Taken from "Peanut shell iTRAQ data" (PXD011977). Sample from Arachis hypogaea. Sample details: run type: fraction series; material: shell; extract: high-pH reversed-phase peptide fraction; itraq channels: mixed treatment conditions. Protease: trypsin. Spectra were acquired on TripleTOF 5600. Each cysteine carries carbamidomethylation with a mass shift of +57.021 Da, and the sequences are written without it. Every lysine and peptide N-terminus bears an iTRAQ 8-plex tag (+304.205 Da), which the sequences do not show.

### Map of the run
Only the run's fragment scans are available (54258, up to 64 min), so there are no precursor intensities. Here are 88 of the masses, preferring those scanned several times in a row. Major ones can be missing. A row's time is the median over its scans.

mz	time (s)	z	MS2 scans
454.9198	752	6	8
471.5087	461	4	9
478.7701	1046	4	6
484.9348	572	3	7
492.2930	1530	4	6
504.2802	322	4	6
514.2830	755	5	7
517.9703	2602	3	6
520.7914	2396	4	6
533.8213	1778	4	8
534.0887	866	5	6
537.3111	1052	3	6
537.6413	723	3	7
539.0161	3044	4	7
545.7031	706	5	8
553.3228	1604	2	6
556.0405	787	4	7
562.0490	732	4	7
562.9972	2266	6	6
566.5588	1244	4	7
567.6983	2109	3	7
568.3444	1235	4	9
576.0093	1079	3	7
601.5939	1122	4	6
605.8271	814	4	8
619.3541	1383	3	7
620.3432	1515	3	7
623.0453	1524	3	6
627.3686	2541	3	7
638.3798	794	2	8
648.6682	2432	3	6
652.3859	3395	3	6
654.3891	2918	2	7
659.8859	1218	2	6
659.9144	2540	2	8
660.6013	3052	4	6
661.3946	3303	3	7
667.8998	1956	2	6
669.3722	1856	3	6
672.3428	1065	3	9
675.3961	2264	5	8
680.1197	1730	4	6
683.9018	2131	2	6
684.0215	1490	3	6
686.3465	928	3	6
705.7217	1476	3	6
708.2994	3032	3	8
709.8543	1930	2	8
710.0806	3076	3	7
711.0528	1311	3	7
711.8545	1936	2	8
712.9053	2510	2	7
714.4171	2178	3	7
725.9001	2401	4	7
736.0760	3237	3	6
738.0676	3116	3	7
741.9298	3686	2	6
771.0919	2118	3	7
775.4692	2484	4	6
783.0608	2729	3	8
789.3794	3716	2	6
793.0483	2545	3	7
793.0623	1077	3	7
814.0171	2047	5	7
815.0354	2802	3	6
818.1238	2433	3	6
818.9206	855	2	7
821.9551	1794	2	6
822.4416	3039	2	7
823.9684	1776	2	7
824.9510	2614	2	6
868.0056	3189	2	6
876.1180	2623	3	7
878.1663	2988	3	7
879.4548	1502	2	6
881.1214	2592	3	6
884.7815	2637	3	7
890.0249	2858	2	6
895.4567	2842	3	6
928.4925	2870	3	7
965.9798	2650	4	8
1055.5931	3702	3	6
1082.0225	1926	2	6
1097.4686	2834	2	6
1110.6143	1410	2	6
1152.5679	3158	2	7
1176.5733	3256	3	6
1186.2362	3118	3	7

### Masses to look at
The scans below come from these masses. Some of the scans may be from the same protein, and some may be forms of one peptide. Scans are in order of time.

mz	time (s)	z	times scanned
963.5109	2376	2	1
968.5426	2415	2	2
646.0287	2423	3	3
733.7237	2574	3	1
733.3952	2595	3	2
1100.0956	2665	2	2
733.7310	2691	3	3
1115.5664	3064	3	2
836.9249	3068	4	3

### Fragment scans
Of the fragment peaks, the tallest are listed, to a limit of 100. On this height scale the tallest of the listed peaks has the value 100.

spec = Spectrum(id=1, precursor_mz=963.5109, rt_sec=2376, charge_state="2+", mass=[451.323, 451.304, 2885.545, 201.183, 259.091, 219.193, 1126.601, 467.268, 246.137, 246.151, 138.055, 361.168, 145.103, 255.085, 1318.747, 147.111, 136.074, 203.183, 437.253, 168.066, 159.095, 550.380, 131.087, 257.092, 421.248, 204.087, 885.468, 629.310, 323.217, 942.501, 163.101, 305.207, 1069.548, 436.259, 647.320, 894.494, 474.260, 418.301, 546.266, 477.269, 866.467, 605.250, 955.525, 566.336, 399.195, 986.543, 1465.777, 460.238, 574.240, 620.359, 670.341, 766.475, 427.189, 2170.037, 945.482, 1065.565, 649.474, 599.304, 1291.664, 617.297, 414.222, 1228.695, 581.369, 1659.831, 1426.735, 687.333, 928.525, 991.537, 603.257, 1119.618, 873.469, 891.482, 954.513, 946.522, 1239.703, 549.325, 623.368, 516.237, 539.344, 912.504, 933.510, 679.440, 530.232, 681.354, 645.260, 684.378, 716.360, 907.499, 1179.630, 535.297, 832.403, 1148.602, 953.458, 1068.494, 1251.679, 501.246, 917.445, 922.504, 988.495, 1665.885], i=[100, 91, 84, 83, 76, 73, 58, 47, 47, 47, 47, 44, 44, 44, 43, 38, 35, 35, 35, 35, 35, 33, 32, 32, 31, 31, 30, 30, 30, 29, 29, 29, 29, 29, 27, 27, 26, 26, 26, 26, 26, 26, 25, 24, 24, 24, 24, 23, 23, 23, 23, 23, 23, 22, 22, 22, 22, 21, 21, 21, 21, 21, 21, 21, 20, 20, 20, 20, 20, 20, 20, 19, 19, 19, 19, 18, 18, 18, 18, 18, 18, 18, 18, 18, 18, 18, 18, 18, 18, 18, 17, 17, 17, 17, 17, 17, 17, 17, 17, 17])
Leading candidate: none found

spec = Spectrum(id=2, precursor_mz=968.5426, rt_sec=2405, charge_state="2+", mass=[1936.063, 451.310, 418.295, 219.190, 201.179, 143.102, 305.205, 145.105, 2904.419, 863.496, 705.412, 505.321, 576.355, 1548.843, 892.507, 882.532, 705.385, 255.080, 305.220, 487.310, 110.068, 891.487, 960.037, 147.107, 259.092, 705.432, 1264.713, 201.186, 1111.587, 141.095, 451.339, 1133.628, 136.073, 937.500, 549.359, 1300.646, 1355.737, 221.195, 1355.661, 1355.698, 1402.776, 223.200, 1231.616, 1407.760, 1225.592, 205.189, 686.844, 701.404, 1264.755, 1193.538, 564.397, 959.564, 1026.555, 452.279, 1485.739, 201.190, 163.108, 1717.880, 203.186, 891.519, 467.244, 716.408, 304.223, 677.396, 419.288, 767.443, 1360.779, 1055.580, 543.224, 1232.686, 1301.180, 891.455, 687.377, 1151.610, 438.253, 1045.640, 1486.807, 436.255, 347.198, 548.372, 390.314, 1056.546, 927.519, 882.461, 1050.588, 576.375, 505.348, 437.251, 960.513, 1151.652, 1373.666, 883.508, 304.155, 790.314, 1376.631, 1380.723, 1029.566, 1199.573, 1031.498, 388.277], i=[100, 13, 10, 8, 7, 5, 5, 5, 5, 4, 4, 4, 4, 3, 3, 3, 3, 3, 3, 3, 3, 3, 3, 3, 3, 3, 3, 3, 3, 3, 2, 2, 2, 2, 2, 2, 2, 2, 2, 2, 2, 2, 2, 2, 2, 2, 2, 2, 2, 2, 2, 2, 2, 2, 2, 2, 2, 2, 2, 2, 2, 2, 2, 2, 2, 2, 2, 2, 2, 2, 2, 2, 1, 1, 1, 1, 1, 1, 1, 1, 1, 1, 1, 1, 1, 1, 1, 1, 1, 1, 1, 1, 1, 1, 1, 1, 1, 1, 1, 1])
Leading candidate: LSAEWYGNFLK
ID confidence: 99%
Other possibilities: nothing close
Fragment ions: 136.073 is immonium Y, 418.295 is b1, 451.310 is y1, 487.310 is b2-H2O, 505.321 is b2, 548.372 is a3, 564.397 is y2, 576.375 is b3, 705.412 is b4, 882.532 is y5, 891.487 is b5, 960.037 is precursor-NH3^2, 1111.587 is b7, 1225.592 is b8, 1355.661 is b9-NH3, 1485.739 is b10, 1936.063 is precursor

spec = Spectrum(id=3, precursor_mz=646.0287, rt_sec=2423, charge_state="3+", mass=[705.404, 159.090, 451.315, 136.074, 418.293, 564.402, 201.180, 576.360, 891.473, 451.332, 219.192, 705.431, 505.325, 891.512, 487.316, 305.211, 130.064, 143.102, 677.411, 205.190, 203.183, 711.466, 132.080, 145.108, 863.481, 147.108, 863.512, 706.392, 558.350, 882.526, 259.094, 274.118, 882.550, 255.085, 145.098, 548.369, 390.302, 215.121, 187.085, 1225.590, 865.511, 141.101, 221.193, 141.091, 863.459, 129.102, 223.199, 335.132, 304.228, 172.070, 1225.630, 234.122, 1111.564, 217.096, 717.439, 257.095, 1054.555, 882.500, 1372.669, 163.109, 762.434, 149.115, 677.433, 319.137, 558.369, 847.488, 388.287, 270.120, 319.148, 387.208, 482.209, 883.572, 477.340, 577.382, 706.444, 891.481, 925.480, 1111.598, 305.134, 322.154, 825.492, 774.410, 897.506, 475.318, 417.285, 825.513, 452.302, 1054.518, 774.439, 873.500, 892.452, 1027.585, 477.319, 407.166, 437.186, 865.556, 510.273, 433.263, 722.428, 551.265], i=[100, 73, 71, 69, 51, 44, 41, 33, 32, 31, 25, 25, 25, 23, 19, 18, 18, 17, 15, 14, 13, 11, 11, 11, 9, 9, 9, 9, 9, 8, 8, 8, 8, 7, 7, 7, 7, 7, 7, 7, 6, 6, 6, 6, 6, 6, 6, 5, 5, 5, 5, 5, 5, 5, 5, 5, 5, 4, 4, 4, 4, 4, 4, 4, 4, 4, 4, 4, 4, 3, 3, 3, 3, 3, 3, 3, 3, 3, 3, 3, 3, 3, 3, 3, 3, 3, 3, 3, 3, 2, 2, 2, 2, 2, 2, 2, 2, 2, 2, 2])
The same neutral mass as scan 2, at another charge and at about the same time. Shared peaks include scan 2's b2, b4, b5, b7, b8, y1, y2 and y5.
Leading candidate: LSAEWYGNFLK
ID confidence: 99%
Other possibilities: nothing close
Fragment ions: 136.074 is immonium Y, 159.090 is immonium W, 172.070 is int GN, 305.211 is intact tag, 319.137 is int GNF, 335.132 is int YGN, 390.302 is a1, 407.166 is int WYG, 418.293 is b1, 433.263 is y5-NH3^2, 451.315 is y1, 487.316 is b2-H2O, 505.325 is b2, 548.369 is a3, 558.350 is b3-H2O, 564.402 is y2, 576.360 is b3, 677.411 is a4, 705.404 is b4, 711.466 is y3, 825.513 is y4, 863.481 is a5, 865.511 is y5-NH3, 882.526 is y5, 891.481 is b5, 1054.555 is b6, 1111.564 is b7, 1225.590 is b8, 1372.669 is b9

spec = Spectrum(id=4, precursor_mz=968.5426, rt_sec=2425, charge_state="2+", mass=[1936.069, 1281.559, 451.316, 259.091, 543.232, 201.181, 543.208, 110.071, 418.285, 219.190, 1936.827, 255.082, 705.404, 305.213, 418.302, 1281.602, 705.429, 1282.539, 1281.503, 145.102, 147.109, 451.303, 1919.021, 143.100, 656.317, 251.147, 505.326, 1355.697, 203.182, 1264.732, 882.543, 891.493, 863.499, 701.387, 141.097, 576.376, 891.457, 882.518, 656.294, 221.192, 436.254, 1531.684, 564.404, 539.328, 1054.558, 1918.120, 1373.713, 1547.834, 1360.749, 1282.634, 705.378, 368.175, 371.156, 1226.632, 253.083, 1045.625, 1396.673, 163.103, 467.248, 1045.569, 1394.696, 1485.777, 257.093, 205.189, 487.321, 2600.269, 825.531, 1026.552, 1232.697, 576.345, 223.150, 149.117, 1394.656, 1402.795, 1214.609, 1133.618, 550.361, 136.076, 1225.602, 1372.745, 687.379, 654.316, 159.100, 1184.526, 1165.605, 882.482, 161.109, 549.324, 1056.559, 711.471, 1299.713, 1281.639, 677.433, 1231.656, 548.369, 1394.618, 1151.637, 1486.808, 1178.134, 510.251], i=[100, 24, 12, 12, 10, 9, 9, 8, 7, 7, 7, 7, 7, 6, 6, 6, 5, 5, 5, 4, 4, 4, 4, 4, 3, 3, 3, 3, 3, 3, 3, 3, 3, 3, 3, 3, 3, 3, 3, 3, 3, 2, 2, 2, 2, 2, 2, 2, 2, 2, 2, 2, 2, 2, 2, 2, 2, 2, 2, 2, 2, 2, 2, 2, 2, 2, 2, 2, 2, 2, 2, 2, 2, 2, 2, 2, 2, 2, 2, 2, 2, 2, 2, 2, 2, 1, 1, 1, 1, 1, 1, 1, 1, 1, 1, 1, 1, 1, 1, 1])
Same precursor as scan 2 and at about the same time. The peaks in common include that scan's b2, b3, b4, b5, b8, y1, y2 and y5.
Leading candidate: LSAEWYGNFLK
ID confidence: 90%
Other possibilities: nothing close
Fragment ions: 136.076 is immonium Y, 305.213 is intact tag, 418.302 is b1, 451.316 is y1, 487.321 is b2-H2O, 505.326 is b2, 548.369 is a3, 564.404 is y2, 576.376 is b3, 705.404 is b4, 711.471 is y3, 863.499 is a5, 882.543 is y5, 891.493 is b5, 1026.552 is a6, 1054.558 is b6, 1225.602 is b8, 1231.656 is y7, 1485.777 is b10

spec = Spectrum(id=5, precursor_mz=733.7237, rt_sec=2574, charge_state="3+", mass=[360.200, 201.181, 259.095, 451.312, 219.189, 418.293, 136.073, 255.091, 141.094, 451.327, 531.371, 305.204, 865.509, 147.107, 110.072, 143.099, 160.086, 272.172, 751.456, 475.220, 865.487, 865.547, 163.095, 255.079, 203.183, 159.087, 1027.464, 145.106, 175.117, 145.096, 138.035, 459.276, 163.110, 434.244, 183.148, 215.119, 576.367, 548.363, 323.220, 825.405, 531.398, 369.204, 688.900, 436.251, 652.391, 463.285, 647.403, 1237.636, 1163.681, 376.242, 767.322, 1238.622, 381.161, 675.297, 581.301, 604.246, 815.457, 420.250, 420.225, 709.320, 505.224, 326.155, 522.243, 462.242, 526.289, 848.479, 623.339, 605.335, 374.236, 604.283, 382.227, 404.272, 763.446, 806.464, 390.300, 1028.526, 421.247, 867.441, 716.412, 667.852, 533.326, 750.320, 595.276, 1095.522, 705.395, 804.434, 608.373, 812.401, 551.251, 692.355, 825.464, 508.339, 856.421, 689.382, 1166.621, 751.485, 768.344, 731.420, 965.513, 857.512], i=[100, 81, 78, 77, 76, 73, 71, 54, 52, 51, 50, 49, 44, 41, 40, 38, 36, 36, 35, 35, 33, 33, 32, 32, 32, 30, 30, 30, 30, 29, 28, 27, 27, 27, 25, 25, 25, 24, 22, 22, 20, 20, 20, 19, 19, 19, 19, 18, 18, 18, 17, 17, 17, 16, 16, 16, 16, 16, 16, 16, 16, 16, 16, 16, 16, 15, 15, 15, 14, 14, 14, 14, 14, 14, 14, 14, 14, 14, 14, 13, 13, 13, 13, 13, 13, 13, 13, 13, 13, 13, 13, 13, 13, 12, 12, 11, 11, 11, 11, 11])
Leading candidate: ILYGNPPIFIYEN(deam)GQR
ID confidence: 95%
Other possibilities: nothing close
Fragment ions: 136.073 is immonium Y, 175.117 is y1, 360.200 is y3, 390.300 is a1, 418.293 is b1, 475.220 is y4, 505.224 is y8-H2O^2, 531.371 is b2, 667.852 is y11^2, 750.320 is y6-NH3, 751.456 is b4, 767.322 is y6, 848.479 is b5-NH3, 865.509 is b5, 1027.464 is y8, 1237.636 is y10

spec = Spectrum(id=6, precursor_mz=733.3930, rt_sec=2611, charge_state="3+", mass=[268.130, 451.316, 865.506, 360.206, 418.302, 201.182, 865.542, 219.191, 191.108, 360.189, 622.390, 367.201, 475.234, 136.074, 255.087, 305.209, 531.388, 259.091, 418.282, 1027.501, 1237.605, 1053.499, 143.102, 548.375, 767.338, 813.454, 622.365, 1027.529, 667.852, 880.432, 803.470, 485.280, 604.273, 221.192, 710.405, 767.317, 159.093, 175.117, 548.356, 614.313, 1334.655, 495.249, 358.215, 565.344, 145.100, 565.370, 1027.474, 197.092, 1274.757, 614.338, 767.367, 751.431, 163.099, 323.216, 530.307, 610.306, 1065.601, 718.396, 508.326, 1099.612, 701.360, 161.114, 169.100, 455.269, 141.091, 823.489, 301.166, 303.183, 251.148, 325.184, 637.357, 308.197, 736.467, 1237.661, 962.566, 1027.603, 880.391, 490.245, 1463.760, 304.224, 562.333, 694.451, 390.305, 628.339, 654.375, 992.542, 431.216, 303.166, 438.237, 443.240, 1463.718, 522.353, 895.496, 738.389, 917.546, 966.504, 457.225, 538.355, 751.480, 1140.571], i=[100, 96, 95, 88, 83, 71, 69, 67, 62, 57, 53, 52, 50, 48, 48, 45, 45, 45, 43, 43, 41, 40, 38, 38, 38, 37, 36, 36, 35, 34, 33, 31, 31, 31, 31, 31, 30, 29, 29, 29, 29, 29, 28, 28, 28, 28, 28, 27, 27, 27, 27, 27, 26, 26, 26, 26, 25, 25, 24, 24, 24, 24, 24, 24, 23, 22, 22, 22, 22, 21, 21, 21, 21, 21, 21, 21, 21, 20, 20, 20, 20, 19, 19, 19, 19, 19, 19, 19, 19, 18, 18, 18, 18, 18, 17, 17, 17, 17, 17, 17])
Relative to scan 5, the neutral mass is about 0.99 Da lighter. The peaks in common include that scan's b1, b5, y1 and y3.
Leading candidate: ILYGNPPIFIYENGQR
ID confidence: 60%
Other possibilities: LLYGNPPLFIYENGQR (prob. 30%)
Fragment ions (first sequence): 136.074 is immonium Y, 175.117 is y1, 303.183 is y2, 360.206 is y3, 390.305 is a1, 418.302 is b1, 431.216 is y7-H2O^2, 457.225 is y4-NH3, 531.388 is b2, 610.306 is y10-NH3^2, 694.451 is b3, 751.480 is b4, 865.506 is b5, 962.566 is b6, 1099.612 is precursor^2

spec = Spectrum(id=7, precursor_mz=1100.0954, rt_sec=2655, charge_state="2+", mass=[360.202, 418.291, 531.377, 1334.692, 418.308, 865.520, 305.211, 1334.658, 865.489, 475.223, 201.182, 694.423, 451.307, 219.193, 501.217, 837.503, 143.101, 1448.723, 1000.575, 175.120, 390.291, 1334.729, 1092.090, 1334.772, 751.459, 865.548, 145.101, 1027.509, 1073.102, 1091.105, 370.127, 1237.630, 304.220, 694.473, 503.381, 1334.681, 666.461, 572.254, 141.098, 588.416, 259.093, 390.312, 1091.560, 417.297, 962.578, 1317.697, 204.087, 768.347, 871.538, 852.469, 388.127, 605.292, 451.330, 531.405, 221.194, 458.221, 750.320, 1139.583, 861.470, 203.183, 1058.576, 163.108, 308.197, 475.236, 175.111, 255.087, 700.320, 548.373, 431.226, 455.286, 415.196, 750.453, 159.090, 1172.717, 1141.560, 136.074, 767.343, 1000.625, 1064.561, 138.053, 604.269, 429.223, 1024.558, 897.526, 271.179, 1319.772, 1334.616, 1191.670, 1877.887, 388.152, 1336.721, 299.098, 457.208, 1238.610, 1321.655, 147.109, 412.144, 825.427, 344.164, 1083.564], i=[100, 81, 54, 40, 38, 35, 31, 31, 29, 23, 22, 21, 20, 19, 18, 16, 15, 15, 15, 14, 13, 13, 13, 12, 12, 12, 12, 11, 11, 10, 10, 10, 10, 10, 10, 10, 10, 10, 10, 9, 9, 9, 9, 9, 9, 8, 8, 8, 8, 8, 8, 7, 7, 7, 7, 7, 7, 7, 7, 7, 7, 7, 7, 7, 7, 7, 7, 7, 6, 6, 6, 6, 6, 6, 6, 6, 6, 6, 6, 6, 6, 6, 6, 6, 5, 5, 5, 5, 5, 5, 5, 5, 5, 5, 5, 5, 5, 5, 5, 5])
Same neutral mass as scan 5, in a different charge state. Recurring here: scan 5's b1, b2, b4, b5, y1, y3, y4 and y10.
Leading candidate: ILYGNPPIFIYEN(deam)GQR
ID confidence: 95%
Other possibilities: nothing close
Fragment ions: 136.074 is immonium Y, 175.120 is y1, 308.197 is int PPI, 360.202 is y3, 418.291 is b1, 475.223 is y4, 503.381 is a2, 531.377 is b2, 604.269 is y5, 666.461 is a3, 750.320 is y6-NH3, 751.459 is b4, 767.343 is y6, 865.520 is b5, 962.578 is b6, 1027.509 is y8, 1091.105 is precursor-H2O^2, 1091.560 is precursor-NH3^2, 1172.717 is b8, 1237.630 is y10, 1319.772 is b9, 1334.681 is y11, 1448.723 is y12

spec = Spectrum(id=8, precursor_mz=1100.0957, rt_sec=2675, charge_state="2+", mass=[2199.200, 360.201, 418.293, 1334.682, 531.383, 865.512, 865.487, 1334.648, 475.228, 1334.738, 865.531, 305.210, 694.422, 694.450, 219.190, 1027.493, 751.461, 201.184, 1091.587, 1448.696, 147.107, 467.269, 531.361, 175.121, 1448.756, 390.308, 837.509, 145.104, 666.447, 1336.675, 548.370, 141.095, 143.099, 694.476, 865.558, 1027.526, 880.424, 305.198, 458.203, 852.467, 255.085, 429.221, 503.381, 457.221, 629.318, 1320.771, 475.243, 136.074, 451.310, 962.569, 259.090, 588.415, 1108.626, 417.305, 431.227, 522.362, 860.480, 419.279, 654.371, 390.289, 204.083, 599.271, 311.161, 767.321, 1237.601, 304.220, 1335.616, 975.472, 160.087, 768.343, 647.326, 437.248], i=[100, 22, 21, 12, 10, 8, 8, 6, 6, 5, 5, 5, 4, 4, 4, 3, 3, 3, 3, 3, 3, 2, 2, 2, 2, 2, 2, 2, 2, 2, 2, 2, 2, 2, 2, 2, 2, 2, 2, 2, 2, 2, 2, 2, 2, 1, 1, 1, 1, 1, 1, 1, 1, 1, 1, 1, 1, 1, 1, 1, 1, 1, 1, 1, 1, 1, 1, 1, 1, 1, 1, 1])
Same precursor as scan 7 and at about the same time. The peaks in common include scan 7's b5, b6, y1, y3, y4, y8, y11 and y12.
Leading candidate: ILYGNPPIFIYEN(deam)GQR
ID confidence: 95%
Other possibilities: nothing close
Fragment ions: 136.074 is immonium Y, 175.121 is y1, 360.201 is y3, 390.308 is a1, 418.293 is b1, 458.203 is y4-NH3, 475.228 is y4, 503.381 is a2, 531.383 is b2, 666.447 is a3, 694.450 is b3, 751.461 is b4, 767.321 is y6, 865.512 is b5, 880.424 is y7, 962.569 is b6, 1027.493 is y8, 1091.587 is precursor-NH3^2, 1237.601 is y10, 1334.682 is y11, 1448.696 is y12

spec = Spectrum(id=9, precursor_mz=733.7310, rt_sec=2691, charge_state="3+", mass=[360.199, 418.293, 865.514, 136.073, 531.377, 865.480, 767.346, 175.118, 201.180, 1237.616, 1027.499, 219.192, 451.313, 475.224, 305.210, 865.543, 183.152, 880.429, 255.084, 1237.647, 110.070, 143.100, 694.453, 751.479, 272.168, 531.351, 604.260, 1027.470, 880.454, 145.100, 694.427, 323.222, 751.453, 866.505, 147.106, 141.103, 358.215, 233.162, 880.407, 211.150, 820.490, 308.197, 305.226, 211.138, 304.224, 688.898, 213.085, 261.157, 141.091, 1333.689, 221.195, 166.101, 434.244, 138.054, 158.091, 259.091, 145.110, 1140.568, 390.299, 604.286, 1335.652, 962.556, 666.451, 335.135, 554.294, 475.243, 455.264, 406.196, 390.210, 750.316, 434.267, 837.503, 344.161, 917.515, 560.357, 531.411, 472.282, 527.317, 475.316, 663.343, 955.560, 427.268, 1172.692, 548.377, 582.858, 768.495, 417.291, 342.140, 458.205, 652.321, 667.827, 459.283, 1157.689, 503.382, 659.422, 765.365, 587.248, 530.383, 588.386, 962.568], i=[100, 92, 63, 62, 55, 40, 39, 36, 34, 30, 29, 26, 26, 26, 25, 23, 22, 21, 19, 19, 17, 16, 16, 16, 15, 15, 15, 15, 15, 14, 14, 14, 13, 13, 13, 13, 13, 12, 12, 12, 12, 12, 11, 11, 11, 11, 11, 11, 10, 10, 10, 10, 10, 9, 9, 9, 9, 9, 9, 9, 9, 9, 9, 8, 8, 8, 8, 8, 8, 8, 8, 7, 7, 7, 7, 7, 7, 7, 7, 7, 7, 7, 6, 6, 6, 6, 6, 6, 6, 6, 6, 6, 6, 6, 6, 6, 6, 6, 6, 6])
The same neutral mass as scan 7, at another charge. The peaks in common include scan 7's b8, y1, y3, y4, y5, y6, y8 and y10.
Leading candidate: ILYGNPPIFIYEN(deam)GQR
ID confidence: 95%
Other possibilities: nothing close
Fragment ions: 136.073 is immonium Y, 158.091 is y1-NH3, 175.118 is y1, 233.162 is int IF-CO, 261.157 is int IF, 305.210 is intact tag, 308.197 is int PPI, 335.135 is int YGN, 360.199 is y3, 390.299 is a1, 406.196 is int IYE, 418.293 is b1, 455.264 is int PPIF, 458.205 is y4-NH3, 475.224 is y4, 503.382 is a2, 531.377 is b2, 587.248 is y5-NH3, 604.260 is y5, 666.451 is a3, 694.453 is b3, 750.316 is y6-NH3, 751.453 is b4, 767.346 is y6, 865.514 is b5, 880.407 is y7, 962.556 is b6, 1027.499 is y8, 1140.568 is y9, 1172.692 is b8, 1237.616 is y10

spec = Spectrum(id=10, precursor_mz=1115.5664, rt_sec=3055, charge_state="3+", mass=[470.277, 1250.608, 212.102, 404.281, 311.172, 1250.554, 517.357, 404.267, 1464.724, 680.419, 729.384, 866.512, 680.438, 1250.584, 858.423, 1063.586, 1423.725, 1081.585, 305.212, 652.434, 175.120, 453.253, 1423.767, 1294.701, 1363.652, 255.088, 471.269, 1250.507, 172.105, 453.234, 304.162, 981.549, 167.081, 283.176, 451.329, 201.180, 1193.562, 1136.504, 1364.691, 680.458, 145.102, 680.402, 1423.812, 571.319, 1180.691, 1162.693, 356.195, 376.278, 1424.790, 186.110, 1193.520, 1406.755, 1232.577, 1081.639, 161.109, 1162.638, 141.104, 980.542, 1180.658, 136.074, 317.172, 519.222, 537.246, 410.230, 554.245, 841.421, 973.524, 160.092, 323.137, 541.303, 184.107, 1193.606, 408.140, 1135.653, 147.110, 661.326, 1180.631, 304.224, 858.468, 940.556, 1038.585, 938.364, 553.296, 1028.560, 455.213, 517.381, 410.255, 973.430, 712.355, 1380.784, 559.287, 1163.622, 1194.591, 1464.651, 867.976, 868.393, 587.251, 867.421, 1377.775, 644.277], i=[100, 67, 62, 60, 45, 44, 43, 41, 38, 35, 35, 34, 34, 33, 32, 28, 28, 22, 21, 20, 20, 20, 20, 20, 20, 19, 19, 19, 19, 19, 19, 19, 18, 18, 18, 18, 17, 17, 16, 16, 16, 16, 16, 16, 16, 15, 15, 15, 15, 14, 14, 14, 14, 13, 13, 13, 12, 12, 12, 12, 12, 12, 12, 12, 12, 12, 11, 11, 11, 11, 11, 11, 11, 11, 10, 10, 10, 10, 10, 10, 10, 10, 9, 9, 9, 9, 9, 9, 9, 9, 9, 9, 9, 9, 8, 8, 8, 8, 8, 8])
Leading candidate: VLYWNTVNEPNVFTIGGYDEGTTPPTR
ID confidence: 99%
Other possibilities: nothing close
Fragment ions: 136.074 is immonium Y, 175.120 is y1, 305.212 is intact tag, 311.172 is int PNV, 356.195 is y3-NH3, 404.281 is b1, 408.140 is int YDE, 453.253 is y4-NH3, 470.277 is y4, 517.357 is b2, 559.287 is int PNVFT, 571.319 is y5, 652.434 is a3, 680.438 is b3, 712.355 is y7-NH3, 729.384 is y7, 841.421 is y8-NH3, 858.423 is y8, 866.512 is b4, 980.542 is b5, 1063.586 is b6-H2O, 1081.585 is b6, 1136.504 is y10, 1162.638 is b7-H2O, 1163.622 is b7-NH3, 1180.658 is b7, 1193.562 is y11, 1232.577 is y12-H2O, 1250.554 is y12, 1294.701 is b8, 1363.652 is y13, 1423.767 is b9, 1464.724 is y14

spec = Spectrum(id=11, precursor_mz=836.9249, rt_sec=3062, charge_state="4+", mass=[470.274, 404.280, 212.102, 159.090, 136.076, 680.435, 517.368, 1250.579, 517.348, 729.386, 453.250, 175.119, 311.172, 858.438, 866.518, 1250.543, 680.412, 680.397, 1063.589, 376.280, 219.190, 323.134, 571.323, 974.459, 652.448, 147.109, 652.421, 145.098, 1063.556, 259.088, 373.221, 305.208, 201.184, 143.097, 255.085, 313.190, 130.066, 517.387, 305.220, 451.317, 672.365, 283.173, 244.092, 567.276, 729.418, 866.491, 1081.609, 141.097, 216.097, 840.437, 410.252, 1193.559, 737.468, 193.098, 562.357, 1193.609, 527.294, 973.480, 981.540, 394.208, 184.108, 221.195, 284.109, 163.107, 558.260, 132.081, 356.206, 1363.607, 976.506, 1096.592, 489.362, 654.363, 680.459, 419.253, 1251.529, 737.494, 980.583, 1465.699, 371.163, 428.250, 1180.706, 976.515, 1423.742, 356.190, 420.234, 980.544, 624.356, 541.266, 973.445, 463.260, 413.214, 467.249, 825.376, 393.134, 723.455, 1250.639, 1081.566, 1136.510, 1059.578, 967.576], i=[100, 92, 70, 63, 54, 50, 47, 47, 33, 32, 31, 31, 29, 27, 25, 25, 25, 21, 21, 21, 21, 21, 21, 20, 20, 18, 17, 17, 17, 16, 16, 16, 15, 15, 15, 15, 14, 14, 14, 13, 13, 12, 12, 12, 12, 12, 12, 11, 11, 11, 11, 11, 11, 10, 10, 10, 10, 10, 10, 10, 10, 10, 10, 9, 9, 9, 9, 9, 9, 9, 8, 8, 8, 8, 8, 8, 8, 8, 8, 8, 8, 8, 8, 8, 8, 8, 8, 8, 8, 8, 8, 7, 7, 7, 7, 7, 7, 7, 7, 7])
The same neutral mass as scan 10, in a different charge state and at about the same time. Recurring here: that scan's y1, y4, y5, y7, y8, y10, y11 and y12.
Leading candidate: VLYWNTVNEPNVFTIGGYDEGTTPPTR
ID confidence: 99%
Other possibilities: nothing close
Fragment ions: 136.076 is immonium Y, 159.090 is immonium W, 175.119 is y1, 184.108 is int PN-CO, 212.102 is int PN, 216.097 is int NT, 244.092 is int NE, 311.172 is int PNV, 356.190 is y3-NH3, 373.221 is y3, 376.280 is a1, 404.280 is b1, 453.250 is y4-NH3, 470.274 is y4, 489.362 is a2, 517.368 is b2, 571.323 is y5, 652.421 is a3, 654.363 is y6-H2O, 672.365 is y6, 680.435 is b3, 729.386 is y7, 840.437 is y8-H2O, 858.438 is y8, 866.518 is b4, 973.445 is y9, 980.544 is b5, 981.540 is b5 13C, 1063.589 is b6-H2O, 1081.609 is b6, 1136.510 is y10, 1193.559 is y11, 1250.579 is y12, 1423.742 is b9

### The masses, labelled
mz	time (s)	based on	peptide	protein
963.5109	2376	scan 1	not assigned	-
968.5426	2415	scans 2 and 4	LSAEWYGNFLK	Beta-glucosidase (A0A444YQV6)
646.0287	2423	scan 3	LSAEWYGNFLK	Beta-glucosidase (A0A444YQV6)
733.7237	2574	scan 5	ILYGNPPIFIYEN(deam)GQR	Beta-glucosidase (A0A444YQV6)
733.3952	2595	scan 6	ILYGNPPIFIYENGQR (I or L uncertain)	Beta-glucosidase (A0A444YQV6)
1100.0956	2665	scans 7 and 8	ILYGNPPIFIYEN(deam)GQR	Beta-glucosidase (A0A444YQV6)
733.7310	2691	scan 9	ILYGNPPIFIYEN(deam)GQR	Beta-glucosidase (A0A444YQV6)
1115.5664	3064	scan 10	VLYWNTVNEPNVFTIGGYDEGTTPPTR	Beta-glucosidase (A0A444YQV6)
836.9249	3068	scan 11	VLYWNTVNEPNVFTIGGYDEGTTPPTR	Beta-glucosidase (A0A444YQV6)

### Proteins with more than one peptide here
- Scans 2, 3, 4, 5, 6, 7, 8, 9, 10 and 11: 3 peptides of Beta-glucosidase (Ahy_B06g083950, A0A444YQV6). These scans cover residues 197-223, 405-420 and 493-503 of its 529 residues.